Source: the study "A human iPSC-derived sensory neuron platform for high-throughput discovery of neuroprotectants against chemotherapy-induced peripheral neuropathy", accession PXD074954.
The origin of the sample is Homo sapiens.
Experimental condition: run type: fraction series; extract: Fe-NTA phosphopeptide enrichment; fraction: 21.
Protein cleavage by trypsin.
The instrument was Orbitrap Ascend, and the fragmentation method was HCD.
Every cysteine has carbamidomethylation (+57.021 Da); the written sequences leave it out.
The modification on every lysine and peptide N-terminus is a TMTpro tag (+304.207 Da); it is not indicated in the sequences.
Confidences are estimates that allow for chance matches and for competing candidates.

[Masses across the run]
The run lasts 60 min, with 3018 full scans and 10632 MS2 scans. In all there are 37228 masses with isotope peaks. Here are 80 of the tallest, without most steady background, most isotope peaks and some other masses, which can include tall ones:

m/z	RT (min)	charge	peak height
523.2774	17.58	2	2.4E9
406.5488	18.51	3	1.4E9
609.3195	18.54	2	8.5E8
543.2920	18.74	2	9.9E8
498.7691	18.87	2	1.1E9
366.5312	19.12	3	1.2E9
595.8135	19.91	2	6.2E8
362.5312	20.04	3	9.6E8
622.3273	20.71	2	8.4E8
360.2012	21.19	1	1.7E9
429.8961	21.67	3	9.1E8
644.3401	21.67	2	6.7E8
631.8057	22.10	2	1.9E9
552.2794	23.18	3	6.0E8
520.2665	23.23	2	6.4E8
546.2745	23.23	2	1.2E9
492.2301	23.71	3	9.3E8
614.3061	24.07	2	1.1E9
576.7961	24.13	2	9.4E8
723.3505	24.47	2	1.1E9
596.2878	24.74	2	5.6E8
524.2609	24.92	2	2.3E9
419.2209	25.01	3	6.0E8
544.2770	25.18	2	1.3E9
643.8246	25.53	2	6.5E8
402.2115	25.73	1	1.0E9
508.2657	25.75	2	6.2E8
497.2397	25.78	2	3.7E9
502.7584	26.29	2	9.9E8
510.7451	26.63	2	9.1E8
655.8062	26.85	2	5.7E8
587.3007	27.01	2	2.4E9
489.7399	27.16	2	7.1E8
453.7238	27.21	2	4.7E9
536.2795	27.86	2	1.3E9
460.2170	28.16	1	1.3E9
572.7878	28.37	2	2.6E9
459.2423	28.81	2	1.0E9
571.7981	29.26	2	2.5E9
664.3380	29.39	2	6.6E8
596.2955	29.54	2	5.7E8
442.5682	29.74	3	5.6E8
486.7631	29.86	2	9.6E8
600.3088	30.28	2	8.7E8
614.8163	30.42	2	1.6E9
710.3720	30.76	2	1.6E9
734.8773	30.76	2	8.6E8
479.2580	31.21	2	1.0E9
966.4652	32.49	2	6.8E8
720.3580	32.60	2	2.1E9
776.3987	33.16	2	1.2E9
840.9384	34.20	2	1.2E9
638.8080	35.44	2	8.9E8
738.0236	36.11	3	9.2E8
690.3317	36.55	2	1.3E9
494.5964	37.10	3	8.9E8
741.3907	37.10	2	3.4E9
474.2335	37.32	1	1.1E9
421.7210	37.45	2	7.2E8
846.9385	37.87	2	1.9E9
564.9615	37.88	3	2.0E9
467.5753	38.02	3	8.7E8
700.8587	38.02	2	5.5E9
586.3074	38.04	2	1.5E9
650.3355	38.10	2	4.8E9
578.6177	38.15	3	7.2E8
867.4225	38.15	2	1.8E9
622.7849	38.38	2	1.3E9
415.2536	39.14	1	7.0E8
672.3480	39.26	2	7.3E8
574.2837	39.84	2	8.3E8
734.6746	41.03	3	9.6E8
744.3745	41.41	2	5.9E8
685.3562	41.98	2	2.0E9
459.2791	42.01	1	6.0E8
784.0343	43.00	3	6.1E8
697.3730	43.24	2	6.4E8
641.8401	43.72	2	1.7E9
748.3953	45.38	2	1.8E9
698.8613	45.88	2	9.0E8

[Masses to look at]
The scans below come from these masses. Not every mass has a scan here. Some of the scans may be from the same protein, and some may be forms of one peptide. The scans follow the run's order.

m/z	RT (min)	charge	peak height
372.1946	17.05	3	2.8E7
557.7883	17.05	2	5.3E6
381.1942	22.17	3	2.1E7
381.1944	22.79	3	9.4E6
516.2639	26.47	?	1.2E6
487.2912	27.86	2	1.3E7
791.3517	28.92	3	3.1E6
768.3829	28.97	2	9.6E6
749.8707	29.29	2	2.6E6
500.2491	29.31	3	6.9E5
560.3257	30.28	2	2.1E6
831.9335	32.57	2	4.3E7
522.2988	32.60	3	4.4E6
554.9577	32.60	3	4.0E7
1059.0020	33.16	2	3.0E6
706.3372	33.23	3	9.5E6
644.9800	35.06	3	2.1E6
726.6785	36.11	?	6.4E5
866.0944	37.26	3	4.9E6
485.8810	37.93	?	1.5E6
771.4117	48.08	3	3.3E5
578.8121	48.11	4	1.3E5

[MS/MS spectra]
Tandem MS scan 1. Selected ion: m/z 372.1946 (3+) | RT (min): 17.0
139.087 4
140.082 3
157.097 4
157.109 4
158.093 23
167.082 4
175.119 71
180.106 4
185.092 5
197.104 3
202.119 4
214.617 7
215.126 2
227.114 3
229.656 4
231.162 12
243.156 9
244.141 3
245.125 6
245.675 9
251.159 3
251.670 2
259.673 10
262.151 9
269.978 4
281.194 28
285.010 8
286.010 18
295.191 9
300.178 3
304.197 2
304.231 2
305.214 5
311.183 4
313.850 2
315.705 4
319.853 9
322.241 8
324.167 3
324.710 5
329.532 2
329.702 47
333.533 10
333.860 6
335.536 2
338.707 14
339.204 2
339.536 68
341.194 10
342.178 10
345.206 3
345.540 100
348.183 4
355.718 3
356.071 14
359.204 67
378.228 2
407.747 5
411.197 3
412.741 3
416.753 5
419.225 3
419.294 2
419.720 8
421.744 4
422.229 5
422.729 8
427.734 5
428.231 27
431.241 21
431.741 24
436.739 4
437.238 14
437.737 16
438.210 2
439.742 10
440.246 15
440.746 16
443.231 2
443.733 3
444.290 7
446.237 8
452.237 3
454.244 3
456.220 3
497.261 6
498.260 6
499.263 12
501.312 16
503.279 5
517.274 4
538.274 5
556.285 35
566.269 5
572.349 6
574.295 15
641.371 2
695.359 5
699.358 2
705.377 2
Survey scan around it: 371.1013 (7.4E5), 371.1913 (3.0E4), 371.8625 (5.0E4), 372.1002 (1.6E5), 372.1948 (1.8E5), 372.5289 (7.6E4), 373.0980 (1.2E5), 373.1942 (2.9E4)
Identified fragments: y1 175.119, y2 262.151, y3 359.204, y3++ 180.106, b1++ 231.162, b2++ 259.673, b3++ 295.191, y1-H2O 157.109, y1-NH3 158.093, y2-H2O 244.141, y2-NH3 245.125, y3-H2O 341.194, y3-NH3 342.178, y4-H3PO4 428.231, y4-H3PO4++ 214.617, y5-H3PO4 499.263, y6-H3PO4 556.285, b2-NH3 501.312, b2-NH3++ 251.159, b3-NH3 572.349, b4-H3PO4++ 329.702, b5-H3PO4++ 378.228, b6-H3PO4++ 421.744, precursor-H3PO4+++ 339.536, internal-PS-CO 157.097, internal-PS-H2O 167.082, internal-PS 185.092, whole tag 305.214
Shortlist:
#1 RGAS(ph)PSR - firm

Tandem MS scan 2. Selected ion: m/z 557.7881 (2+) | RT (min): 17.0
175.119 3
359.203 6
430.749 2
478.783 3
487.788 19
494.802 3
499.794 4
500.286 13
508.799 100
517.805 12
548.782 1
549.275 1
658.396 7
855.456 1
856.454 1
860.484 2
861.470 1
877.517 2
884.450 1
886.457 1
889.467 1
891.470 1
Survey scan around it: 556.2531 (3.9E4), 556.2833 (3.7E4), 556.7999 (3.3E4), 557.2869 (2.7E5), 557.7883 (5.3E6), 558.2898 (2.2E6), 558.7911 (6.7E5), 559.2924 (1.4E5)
Identified fragments: y1 175.119, y3 359.203, b4-H3PO4 658.396, precursor-H3PO4++ 508.799, precursor-H2O++ 548.782, precursor-NH3++ 549.275
Shortlist:
#1 RGAS(ph)PSR - good

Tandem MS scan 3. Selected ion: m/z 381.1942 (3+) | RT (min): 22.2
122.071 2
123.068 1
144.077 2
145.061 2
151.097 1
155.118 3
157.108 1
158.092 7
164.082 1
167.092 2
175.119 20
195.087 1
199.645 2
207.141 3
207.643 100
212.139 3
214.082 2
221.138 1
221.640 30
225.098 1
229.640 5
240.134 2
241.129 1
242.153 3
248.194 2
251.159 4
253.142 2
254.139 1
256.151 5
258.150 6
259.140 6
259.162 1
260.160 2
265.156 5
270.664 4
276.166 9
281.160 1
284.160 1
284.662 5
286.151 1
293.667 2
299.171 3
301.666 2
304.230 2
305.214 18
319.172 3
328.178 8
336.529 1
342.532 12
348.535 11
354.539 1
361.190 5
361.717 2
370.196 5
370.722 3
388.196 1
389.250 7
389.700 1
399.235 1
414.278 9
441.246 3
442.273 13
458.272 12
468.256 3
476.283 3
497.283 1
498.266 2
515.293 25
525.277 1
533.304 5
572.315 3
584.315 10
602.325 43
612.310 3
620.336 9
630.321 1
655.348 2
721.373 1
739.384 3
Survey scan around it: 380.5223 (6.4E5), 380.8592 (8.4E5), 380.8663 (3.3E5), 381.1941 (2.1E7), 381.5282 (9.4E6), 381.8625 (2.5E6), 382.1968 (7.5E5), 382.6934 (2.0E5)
Identified fragments: y1 175.119, y2 276.166, y3 389.250, y4 476.283, y5 533.304, b1 442.273, b1++ 221.640, y1-H2O 157.108, y1-NH3 158.092, y2-NH3 259.140, y4-H2O 458.272, y4-H2O++ 229.640, y5-H2O 515.293, y5-H2O++ 258.150, y6-H3PO4 602.325, y6-H3PO4++ 301.666, b2-H3PO4++ 256.151, b3-H3PO4++ 284.662, b4-H3PO4 655.348, b4-H3PO4++ 328.178, a1 414.278, precursor-H3PO4+++ 348.535, internal-GS 145.061, whole tag 305.214
Shortlist:
#1 HS(ph)GSLTR - tentative
#2 HSGS(ph)LTR - tentative
The fragments leave the site open.

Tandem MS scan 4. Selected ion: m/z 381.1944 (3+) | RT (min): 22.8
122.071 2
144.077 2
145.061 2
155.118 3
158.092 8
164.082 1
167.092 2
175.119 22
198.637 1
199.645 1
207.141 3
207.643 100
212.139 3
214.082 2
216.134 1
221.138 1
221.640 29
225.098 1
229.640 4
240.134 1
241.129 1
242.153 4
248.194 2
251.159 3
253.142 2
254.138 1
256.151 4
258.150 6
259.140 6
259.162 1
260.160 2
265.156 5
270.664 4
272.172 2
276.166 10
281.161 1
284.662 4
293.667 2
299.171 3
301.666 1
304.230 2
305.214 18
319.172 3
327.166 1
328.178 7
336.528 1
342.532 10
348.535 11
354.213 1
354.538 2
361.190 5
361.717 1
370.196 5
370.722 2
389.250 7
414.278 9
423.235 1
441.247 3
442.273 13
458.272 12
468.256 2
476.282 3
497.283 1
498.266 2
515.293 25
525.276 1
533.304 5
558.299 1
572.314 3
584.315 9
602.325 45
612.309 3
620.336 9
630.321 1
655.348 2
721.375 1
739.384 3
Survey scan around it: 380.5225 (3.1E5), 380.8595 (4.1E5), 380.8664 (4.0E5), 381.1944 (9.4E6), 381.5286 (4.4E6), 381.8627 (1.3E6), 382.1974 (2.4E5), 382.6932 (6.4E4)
Identified fragments: y1 175.119, y2 276.166, y3 389.250, y4 476.282, y5 533.304, b1 442.273, b1++ 221.640, y1-NH3 158.092, y2-NH3 259.140, y4-H2O 458.272, y4-H2O++ 229.640, y5-H2O 515.293, y5-H2O++ 258.150, y6-H3PO4 602.325, y6-H3PO4++ 301.666, b2-H3PO4++ 256.151, b3-H3PO4++ 284.662, b4-H3PO4 655.348, b4-H3PO4++ 328.178, a1 414.278, precursor-H3PO4+++ 348.535, internal-GS 145.061, whole tag 305.214
Shortlist:
#1 HS(ph)GSLTR - fair
#2 HSGS(ph)LTR - speculative
The fragments leave the site open.

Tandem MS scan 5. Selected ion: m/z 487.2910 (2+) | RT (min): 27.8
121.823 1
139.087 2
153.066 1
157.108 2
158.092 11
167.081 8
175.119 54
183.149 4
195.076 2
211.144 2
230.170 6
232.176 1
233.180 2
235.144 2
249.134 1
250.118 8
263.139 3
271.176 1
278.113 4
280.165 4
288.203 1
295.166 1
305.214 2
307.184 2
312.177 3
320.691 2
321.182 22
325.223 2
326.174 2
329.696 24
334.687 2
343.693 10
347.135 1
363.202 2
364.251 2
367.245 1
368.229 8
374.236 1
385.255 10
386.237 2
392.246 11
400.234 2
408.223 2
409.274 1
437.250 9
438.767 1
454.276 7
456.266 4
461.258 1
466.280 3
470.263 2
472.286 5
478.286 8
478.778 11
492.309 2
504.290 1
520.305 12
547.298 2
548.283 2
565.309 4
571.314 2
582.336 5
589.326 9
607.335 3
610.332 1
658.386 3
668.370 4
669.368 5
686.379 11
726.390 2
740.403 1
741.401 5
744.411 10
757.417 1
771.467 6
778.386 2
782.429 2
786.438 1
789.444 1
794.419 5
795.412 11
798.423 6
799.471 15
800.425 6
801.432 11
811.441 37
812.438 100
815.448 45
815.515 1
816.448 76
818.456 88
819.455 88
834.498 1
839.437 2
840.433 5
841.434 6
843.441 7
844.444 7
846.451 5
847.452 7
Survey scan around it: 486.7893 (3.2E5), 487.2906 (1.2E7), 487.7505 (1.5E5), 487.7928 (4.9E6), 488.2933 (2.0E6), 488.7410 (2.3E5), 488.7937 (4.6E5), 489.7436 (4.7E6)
Identified fragments: y1 175.119, y2 288.203, y3 385.255, y6 582.336, b1 392.246, b4 589.326, b5 686.379, b6 799.471, y1-H2O 157.108, y1-NH3 158.092, y2-NH3 271.176, y3-H2O 367.245, y3-NH3 368.229, y6-NH3 565.309, b4-H2O 571.314, b5-H2O 668.370, a1 364.251, a5 658.386, a6 771.467, precursor-H2O++ 478.286, precursor-NH3++ 478.778, whole tag 305.214
Shortlist:
#1 SGGT(-h2o)PIR - good

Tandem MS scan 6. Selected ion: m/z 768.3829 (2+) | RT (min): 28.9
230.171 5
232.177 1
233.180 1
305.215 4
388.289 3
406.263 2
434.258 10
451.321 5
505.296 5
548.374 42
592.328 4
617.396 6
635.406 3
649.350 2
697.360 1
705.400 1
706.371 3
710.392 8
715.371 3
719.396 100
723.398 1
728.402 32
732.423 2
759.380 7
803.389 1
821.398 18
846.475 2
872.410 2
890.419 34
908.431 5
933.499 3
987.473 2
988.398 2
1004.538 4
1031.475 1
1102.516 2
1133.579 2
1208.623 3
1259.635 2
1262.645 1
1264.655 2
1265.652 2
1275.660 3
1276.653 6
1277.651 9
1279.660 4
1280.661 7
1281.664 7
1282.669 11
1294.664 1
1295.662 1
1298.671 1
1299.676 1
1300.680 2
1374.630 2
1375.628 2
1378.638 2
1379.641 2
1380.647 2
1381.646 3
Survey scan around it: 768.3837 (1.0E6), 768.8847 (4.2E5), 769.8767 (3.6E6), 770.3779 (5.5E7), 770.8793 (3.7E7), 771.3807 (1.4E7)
Identified fragments: y1 451.321, y2 548.374, y3 715.371, y7 1031.475, y8 1102.516, b1 434.258, b2 505.296, b3 592.328, b4 649.350, b5 706.371, b6 821.398, b7 988.398, y3-H3PO4 617.396, y3-H2O 697.360, y4-H3PO4 732.423, y7-H3PO4 933.499, y8-H3PO4 1004.538, b6-H2O 803.389, b7-H3PO4 890.419, b8-H3PO4 987.473, a1 406.263, precursor-H3PO4++ 719.396, precursor-H2O++ 759.380, whole tag 305.215
Shortlist:
#1 EASGGDS(ph)PK - firm

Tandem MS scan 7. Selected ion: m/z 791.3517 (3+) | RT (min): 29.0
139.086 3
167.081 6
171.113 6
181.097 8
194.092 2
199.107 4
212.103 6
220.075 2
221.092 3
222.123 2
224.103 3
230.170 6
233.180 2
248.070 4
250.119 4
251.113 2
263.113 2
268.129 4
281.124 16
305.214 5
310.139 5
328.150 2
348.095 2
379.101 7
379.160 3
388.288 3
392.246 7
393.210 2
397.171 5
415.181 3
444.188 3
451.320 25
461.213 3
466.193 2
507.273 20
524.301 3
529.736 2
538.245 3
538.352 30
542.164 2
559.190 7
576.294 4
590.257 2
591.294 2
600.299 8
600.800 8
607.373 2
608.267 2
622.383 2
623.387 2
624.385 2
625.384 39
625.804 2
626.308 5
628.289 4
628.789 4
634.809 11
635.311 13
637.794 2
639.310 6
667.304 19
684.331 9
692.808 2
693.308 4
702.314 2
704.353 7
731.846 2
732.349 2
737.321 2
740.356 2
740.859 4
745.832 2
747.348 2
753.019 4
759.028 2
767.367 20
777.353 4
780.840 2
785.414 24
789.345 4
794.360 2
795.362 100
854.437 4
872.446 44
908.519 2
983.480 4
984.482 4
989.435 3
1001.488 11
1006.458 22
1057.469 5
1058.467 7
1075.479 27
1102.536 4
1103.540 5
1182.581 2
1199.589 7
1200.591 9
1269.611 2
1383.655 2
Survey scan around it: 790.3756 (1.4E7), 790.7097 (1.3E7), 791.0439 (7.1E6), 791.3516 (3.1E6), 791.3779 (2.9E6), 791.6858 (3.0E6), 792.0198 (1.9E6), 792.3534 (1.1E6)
Identified fragments: y1 451.320, y2 538.352, y3 625.384, y4 785.414, y4++ 393.210, y5 872.446, y6 1001.488, y7 1102.536, y8 1199.589, y8++ 600.299, y11++ 789.345, b1 392.246, b2 507.273, b3 667.304, b4 795.362, b6 1006.458, y3-H2O 607.373, y5-H2O 854.437, y6-H2O 983.480, y8-H2O++ 591.294, y9-H3PO4++ 634.809, y11-H3PO4++ 740.356, b4-H2O 777.353, b6-NH3 989.435, b7-H3PO4 1075.479, a3 639.310, a4 767.367, internal-PT-CO 171.113, internal-PT-H2O 181.097, internal-PT 199.107, internal-PN 212.103, internal-SC-CO 220.075, internal-SC 248.070, internal-PTE-H2O 310.139, internal-PTE 328.150, internal-PNS(ph) 379.101, internal-PTES 415.181, whole tag 305.214, y8++ isotope 600.800, y9-H3PO4++ isotope 635.311, y11-H3PO4++ isotope 740.859, y6-H2O isotope 984.482, y7 isotope 1103.540, y8 isotope 1200.591
Shortlist:
#1 SDCQPNS(ph)PTESCSSK - firm

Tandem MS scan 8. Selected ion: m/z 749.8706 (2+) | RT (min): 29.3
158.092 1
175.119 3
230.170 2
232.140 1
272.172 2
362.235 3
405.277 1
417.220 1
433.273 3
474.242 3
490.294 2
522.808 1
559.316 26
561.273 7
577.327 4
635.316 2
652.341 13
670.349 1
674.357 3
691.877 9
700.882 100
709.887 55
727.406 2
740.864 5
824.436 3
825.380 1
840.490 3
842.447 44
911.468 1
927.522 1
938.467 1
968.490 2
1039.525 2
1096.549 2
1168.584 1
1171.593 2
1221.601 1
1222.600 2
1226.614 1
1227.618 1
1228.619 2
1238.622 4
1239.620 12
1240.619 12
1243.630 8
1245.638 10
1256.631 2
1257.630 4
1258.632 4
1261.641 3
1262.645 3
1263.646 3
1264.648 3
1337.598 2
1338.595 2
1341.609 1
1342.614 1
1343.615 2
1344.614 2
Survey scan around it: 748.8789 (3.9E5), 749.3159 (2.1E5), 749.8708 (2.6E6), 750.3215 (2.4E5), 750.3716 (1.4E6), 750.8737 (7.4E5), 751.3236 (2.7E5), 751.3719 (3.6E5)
Identified fragments: y1 175.119, y2 232.140, y4 417.220, y5 474.242, y6 561.273, y7 674.357, y9 842.447, b1 362.235, b2 433.273, b3 490.294, b6 825.380, b7 938.467, y1-NH3 158.092, y9-H2O 824.436, y10-H3PO4 911.468, y11-H3PO4 968.490, y12-H3PO4 1039.525, b4-H3PO4 559.316, b6-H3PO4 727.406, b7-H3PO4 840.490, b8-H3PO4 927.522, a2 405.277, precursor-H3PO4++ 700.882, precursor-H2O++ 740.864
Shortlist:
#1 GAGS(ph)PALSGGQGR - firm

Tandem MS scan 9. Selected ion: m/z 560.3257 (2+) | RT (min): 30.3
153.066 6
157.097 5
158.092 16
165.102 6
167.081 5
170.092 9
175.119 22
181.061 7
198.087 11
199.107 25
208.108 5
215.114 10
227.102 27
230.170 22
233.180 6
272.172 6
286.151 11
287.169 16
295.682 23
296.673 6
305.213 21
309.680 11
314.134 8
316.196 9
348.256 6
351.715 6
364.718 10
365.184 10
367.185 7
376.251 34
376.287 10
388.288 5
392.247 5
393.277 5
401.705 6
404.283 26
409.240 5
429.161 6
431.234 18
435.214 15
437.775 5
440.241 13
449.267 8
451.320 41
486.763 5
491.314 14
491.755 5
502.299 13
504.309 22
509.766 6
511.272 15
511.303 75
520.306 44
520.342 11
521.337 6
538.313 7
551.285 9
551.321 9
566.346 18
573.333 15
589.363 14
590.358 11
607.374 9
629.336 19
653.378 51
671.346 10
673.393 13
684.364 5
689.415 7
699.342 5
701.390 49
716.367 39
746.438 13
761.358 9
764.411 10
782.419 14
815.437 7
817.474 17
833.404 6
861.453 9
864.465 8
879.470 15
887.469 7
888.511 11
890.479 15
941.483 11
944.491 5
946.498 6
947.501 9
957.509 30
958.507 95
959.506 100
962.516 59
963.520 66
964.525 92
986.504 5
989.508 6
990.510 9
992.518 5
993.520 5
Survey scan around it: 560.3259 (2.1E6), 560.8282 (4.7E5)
Identified fragments: y1 175.119, y5 431.234, y7 629.336, y8 716.367, b1 404.283, b2 491.314, b4 689.415, b5 746.438, b6 817.474, b7 888.511, y1-NH3 158.092, y2-NH3 215.114, y3-NH3 286.151, y8-NH3 699.342, a1 376.287, precursor-H2O++ 551.321, whole tag 305.213
Shortlist:
#1 VSPTGAAGR - good

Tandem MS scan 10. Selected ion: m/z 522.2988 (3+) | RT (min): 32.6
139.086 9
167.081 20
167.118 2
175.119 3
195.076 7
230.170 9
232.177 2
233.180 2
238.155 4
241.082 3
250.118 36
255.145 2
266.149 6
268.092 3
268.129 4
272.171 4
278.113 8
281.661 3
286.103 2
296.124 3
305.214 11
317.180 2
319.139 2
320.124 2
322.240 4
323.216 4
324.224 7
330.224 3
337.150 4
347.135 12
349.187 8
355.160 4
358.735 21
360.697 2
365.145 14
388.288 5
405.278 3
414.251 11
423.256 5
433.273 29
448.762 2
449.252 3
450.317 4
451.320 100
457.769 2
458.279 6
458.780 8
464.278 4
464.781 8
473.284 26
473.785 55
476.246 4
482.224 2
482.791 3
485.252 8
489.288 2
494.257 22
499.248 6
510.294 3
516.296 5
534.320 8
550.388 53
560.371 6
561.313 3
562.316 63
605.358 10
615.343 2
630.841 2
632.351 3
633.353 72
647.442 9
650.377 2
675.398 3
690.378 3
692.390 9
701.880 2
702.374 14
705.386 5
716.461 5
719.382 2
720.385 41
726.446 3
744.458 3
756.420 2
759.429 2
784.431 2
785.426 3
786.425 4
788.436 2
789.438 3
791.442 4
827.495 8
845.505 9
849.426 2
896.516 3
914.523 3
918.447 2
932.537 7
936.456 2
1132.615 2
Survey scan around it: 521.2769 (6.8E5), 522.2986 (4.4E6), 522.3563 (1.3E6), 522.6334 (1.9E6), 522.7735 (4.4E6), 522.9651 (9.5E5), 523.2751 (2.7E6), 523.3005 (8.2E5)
Identified fragments: y1 451.320, y2 550.388, y3 647.442, y3++ 324.224, y4 716.461, y4++ 358.735, y5 845.505, y5++ 423.256, y6 932.537, y8 1132.615, b1 433.273, b2 562.316, b3 633.353, b4 720.385, b5 849.426, b6 918.447, y5-H2O 827.495, y5-H2O++ 414.251, y6-H2O 914.523, y6-H2O++ 457.769, b3-H2O 615.343, b4-H2O 702.374, a1 405.278, a2 534.320, a3 605.358, a4 692.390, precursor-H2O+++ 516.296, internal-S(-h2o)P-CO 139.086, internal-S(-h2o)P 167.081, internal-S(-h2o)PV 266.149, internal-SES(-h2o)-H2O 268.092, internal-ES(-h2o)P-H2O 278.113, internal-SES(-h2o) 286.103, internal-ES(-h2o)P 296.124, whole tag 305.214
Shortlist:
#1 QEASES(-h2o)PVK - good

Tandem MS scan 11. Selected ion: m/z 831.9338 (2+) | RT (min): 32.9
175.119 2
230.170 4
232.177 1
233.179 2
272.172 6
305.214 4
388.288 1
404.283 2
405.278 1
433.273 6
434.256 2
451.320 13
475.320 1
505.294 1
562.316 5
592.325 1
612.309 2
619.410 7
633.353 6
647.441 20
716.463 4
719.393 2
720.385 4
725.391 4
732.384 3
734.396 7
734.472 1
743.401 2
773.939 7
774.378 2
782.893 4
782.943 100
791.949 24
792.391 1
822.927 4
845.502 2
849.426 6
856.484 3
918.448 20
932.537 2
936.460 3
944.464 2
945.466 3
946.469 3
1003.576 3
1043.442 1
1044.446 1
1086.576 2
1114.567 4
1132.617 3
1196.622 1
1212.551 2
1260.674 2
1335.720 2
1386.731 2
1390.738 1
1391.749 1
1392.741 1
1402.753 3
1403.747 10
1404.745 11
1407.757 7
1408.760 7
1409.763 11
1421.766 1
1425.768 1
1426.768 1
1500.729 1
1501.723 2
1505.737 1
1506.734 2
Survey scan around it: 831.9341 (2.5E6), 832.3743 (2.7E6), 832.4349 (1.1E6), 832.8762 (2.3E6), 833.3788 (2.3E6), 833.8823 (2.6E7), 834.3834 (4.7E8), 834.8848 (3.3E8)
Compared with scan 10, the neutral mass is about 97.98 Da heavier. Recurring here: that scan's b1, b2, b3, b4, b5, y1 and y3.
Identified fragments: y1 451.320, y3 647.441, b1 433.273, b2 562.316, b3 633.353, b4 720.385, b5 849.426, b8 1212.551, y4-H3PO4 716.463, y5-H3PO4 845.502, y6-H3PO4 932.537, y7-H3PO4 1003.576, y8-H3PO4 1132.617, b6-H3PO4 918.448, b8-H3PO4 1114.567, a1 405.278, precursor-H3PO4++ 782.943, precursor-H2O++ 822.927, whole tag 305.214
Shortlist:
#1 QEASES(ph)PVK - firm

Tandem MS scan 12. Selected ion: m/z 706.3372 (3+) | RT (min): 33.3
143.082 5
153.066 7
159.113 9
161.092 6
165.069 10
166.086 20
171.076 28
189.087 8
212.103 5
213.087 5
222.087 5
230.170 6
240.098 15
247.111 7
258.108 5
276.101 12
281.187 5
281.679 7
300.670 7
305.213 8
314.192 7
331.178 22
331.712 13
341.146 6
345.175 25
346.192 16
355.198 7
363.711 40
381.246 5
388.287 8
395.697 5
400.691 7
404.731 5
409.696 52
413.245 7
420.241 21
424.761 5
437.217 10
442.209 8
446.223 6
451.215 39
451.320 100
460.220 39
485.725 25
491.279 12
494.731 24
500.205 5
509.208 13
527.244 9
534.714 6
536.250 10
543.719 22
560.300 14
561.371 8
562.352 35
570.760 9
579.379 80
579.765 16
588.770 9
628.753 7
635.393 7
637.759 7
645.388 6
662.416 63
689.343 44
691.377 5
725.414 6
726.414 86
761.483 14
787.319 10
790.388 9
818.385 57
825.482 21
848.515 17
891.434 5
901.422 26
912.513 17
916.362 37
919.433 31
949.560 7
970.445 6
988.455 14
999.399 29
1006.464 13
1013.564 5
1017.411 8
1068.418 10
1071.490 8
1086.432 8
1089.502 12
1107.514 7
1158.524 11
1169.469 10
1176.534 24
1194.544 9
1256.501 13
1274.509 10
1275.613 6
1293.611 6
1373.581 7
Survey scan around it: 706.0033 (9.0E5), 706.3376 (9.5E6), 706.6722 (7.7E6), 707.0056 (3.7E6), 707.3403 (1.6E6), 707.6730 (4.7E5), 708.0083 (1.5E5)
Identified fragments: y1 451.320, y2 579.379, y3 726.414, y3++ 363.711, y4 825.482, y4++ 413.245, y5 912.513, y6 1013.564, b1 420.241, b2 491.279, b4 787.319, b5 916.362, b6 1017.411, y2-H2O 561.371, y2-NH3 562.352, y2-NH3++ 281.679, y3-CH4SO 662.416, y3-CH4SO++ 331.712, y3-NH3++ 355.198, y4-CH4SO 761.483, y4-CH4SO++ 381.246, y4-NH3++ 404.731, y5-CH4SO 848.515, y6-CH4SO 949.560, b3-H3PO4 560.300, b4-H3PO4 689.343, b5-H3PO4 818.385, b6-H3PO4 919.433, b6-H2O 999.399, b7-H3PO4 1006.464, b7-H2O 1086.432, b8-H3PO4 1107.514, b9-H3PO4 1194.544, b9-H2O 1274.509, b10-H3PO4 1293.611, b10-H2O 1373.581, internal-TS-CO 161.092, internal-TS-H2O 171.076, internal-TS 189.087, internal-VM(ox) 247.111, internal-M(ox)Q 276.101, whole tag 305.213
Shortlist:
#1 DAS(ph)EETSTSVM(ox)QK - firm

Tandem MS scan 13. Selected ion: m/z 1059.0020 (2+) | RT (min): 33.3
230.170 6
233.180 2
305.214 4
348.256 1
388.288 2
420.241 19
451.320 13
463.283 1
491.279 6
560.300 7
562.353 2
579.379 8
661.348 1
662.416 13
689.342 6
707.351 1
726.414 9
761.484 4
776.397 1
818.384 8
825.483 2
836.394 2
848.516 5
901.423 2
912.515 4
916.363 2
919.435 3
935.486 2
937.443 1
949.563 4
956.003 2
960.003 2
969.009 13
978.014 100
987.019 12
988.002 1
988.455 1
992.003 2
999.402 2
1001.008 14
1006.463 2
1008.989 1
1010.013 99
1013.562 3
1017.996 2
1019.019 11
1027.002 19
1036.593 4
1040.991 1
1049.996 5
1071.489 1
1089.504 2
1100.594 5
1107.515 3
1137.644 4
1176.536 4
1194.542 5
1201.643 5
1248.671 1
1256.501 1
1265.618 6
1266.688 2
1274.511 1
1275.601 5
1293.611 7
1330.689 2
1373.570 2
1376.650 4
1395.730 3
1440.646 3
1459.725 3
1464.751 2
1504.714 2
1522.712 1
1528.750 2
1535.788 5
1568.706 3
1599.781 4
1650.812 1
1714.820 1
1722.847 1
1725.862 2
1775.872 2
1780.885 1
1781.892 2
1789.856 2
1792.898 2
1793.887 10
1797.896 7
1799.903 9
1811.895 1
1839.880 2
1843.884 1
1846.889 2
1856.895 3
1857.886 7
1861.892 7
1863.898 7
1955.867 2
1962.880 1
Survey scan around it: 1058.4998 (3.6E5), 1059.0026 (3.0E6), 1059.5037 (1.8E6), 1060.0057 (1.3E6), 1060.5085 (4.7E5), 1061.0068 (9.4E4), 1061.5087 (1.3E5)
Same neutral mass as scan 12, in a different charge state and at about the same time. Shared peaks include scan 12's b2, b5, y1, y2, y3, y4, y5 and y6.
Identified fragments: y1 451.320, y2 579.379, y3 726.414, y4 825.483, y5 912.515, y6 1013.562, y7 1100.594, y8 1201.643, y9 1330.689, y10 1459.725, b1 420.241, b2 491.279, b5 916.363, y2-NH3 562.353, y3-CH4SO 662.416, y4-CH4SO 761.484, y5-CH4SO 848.516, y6-CH4SO 949.563, y7-CH4SO 1036.593, y8-CH4SO 1137.644, y9-CH4SO 1266.688, y10-CH4SO 1395.730, y11-H3PO4 1528.750, y12-H3PO4 1599.781, b3-H3PO4 560.300, b4-H3PO4 689.342, b5-H3PO4 818.384, b6-H3PO4 919.435, b6-H2O 999.402, b7-H3PO4 1006.463, b8-H3PO4 1107.515, b9-H3PO4 1194.542, b9-H2O 1274.511, b10-H3PO4 1293.611, b10-H2O 1373.570, b11-H3PO4 1440.646, b12-H3PO4 1568.706, a2 463.283, precursor-H3PO4++ 1010.013, precursor-CH4SO++ 1027.002, precursor-H2O++ 1049.996, whole tag 305.214
Shortlist:
#1 DAS(ph)EETSTSVM(ox)QK - firm

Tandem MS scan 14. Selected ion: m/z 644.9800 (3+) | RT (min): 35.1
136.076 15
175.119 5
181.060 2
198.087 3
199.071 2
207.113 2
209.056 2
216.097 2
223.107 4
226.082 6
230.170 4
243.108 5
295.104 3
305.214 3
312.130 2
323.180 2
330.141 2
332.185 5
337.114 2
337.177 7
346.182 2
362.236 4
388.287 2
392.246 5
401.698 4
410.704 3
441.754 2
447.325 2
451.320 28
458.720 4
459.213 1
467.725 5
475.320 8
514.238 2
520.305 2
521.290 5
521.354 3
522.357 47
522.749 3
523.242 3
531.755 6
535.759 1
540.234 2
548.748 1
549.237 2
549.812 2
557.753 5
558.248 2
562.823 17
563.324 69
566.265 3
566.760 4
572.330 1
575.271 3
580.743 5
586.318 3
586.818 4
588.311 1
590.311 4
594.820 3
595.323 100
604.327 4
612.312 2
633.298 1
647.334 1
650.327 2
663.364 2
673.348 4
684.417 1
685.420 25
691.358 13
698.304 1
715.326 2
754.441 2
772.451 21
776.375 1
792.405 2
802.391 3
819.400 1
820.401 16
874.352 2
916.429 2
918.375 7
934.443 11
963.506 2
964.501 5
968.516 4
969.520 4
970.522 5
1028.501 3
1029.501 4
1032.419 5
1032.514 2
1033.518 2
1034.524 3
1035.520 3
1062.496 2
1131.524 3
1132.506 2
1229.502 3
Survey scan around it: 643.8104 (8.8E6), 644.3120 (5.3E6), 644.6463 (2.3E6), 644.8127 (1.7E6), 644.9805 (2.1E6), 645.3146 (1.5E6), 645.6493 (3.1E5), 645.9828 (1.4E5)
Identified fragments: y1 451.320, y2 522.357, y3 685.420, y4 772.451, b1 392.246, b2 521.290, b5 918.375, b6 1032.419, y4-H2O 754.441, y5-H2O++ 441.754, b3-H3PO4 590.311, b4-H3PO4 691.358, b5-H3PO4 820.401, b6-H3PO4 934.443, b7-H3PO4 1062.496, b8-H2O 1229.502, internal-NQS-H2O 312.130, internal-NQS 330.141, imm Y 136.076, whole tag 305.214
Shortlist:
#1 SES(ph)TENQSYAK selected as M+1 - good

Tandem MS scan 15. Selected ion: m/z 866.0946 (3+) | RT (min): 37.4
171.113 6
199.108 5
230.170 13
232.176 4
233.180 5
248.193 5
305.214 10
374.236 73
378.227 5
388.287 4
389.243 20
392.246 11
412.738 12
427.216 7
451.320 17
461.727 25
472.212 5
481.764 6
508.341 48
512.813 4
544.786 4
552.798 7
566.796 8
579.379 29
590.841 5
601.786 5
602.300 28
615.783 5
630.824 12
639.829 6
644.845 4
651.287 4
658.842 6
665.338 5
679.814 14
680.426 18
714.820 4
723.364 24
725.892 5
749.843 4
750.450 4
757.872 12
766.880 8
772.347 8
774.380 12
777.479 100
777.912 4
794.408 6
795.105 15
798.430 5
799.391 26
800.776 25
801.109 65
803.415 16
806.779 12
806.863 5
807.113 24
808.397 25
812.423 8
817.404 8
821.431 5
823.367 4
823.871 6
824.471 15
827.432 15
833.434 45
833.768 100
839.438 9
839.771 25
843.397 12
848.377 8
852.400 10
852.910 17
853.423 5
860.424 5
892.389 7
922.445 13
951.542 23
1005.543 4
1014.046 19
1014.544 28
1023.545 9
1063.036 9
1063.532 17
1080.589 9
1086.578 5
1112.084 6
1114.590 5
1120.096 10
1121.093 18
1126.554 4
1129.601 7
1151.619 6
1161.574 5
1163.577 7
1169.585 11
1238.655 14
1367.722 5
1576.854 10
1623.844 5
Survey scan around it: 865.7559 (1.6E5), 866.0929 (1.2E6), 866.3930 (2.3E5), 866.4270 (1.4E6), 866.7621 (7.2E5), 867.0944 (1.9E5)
Identified fragments: y1 451.320, y2 508.341, y3 579.379, y4 680.426, y5 777.479, y5++ 389.243, y7 951.542, y8 1080.589, y9 1151.619, y10 1238.655, y13 1576.854, y17++ 1063.036, b1 472.212, b4 853.423, b4++ 427.216, b7++ 615.783, b8++ 679.814, b11++ 823.367, y17-H3PO4++ 1014.046, b4-H3PO4++ 378.227, b5-H3PO4 922.445, b5-H3PO4++ 461.727, b7-H3PO4++ 566.796, b8-H3PO4++ 630.824, b9-NH3++ 714.820, b10-H2O++ 749.843, b11-H3PO4++ 774.380, precursor-H3PO4+++ 833.434, precursor-NH3+++ 860.424, whole tag 305.214, b11++ isotope 823.871, precursor-H3PO4+++ isotope 833.768, y17-H3PO4++ isotope 1014.544, y17++ isotope 1063.532
Shortlist:
#1 S(ph)PQRS(ph)PLQSAESSPTAGK - firm

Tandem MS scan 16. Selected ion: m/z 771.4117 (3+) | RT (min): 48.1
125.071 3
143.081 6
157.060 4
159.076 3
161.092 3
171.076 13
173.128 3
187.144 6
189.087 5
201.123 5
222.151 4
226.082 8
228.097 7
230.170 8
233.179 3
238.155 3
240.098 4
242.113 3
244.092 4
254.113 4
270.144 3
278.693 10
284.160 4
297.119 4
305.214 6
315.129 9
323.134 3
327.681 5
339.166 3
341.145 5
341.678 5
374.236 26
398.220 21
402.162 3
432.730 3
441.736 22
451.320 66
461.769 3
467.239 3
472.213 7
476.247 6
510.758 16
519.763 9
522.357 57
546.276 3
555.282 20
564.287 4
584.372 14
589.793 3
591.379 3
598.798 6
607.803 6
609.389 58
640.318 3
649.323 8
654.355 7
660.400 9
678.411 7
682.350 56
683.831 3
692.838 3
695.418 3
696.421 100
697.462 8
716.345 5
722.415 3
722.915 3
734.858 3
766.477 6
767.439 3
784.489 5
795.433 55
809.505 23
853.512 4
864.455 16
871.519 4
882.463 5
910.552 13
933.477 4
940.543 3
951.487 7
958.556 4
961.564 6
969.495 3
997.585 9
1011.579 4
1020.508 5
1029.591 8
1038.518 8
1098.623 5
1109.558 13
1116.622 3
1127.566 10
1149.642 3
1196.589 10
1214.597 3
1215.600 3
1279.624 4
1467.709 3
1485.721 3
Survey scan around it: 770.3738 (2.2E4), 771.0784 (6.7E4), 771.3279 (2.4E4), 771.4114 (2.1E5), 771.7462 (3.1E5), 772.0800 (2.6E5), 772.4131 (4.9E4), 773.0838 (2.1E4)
Identified fragments: y1 451.320, y2 522.357, y3 609.389, y4 696.421, y5 809.505, y6 910.552, y7 997.585, y8 1098.623, b1 472.213, b3 682.350, b4 795.433, b5 882.463, b6 969.495, b8 1127.566, b9 1214.597, y3-H2O 591.379, y4-H2O 678.411, b3-H3PO4 584.372, b4-H3PO4 697.462, b5-H3PO4 784.489, b5-H2O 864.455, b6-H3PO4 871.519, b6-H2O 951.487, b7-H3PO4 958.556, b7-H2O 1038.518, b8-H3PO4 1029.591, b8-H2O 1109.558, b9-H3PO4 1116.622, b9-H2O 1196.589, b12-H2O 1485.721, a3 654.355, a4 767.439, internal-SA 159.076, internal-ST-CO 161.092, internal-ST-H2O 171.076, internal-LS-CO 173.128, internal-ST 189.087, internal-LS 201.123, whole tag 305.214, b9 isotope 1215.600
Shortlist:
#1 S(ph)PILSSSASTSTLSSAK - firm

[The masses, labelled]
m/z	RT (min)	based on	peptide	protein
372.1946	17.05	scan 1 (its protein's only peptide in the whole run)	RGAS(ph)PSR	PITPNM2 (or a close relative) (rests on one peptide)
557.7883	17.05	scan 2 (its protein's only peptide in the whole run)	RGAS(ph)PSR	PITPNM2 (or a close relative) (rests on one peptide)
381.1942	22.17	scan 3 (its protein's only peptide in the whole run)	HS(ph)GSLTR (site uncertain)	ATP11A (rests on one peptide)
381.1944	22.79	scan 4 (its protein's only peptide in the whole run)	HS(ph)GSLTR (site uncertain)	ATP11A (rests on one peptide)
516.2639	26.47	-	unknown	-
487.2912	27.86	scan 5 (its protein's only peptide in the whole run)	SGGT(-h2o)PIR	PTPRD (rests on one peptide)
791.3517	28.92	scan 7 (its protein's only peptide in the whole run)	SDCQPNS(ph)PTESCSSK	BCL6 (rests on one peptide)
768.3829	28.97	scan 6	EASGGDS(ph)PK	FOXK2
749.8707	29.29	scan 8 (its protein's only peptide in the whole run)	GAGS(ph)PALSGGQGR	RAB12 (rests on one peptide)
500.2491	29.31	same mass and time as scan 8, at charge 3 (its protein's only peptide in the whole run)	GAGS(ph)PALSGGQGR	RAB12 (rests on one peptide)
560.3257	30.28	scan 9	VSPTGAAGR	SCRIB
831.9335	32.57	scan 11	QEASES(ph)PVK	FOXK2
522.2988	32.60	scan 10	QEASES(-h2o)PVK	FOXK2
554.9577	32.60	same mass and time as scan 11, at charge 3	QEASES(ph)PVK	FOXK2
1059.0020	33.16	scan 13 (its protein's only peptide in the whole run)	DAS(ph)EETSTSVM(ox)QK	SMG9 (rests on one peptide)
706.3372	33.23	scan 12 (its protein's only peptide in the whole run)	DAS(ph)EETSTSVM(ox)QK	SMG9 (rests on one peptide)
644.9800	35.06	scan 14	SES(ph)TENQSYAK selected as M+1	ERBIN
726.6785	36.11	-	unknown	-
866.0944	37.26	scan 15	S(ph)PQRS(ph)PLQSAESSPTAGK	TEX2
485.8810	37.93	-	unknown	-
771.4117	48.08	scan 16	S(ph)PILSSSASTSTLSSAK	TEX2
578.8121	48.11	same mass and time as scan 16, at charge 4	S(ph)PILSSSASTSTLSSAK	TEX2

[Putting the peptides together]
- Scans 6, 10 and 11: 2 peptides of Forkhead box protein K2 (FOXK2, Q01167). These scans cover residues 165-173 and 246-254 of its 660 residues.
- Scans 15 and 16: 2 peptides of Testis-expressed protein 2 (TEX2, Q8IWB9). These scans cover residues 170-186 and 790-807 of its 1127 residues.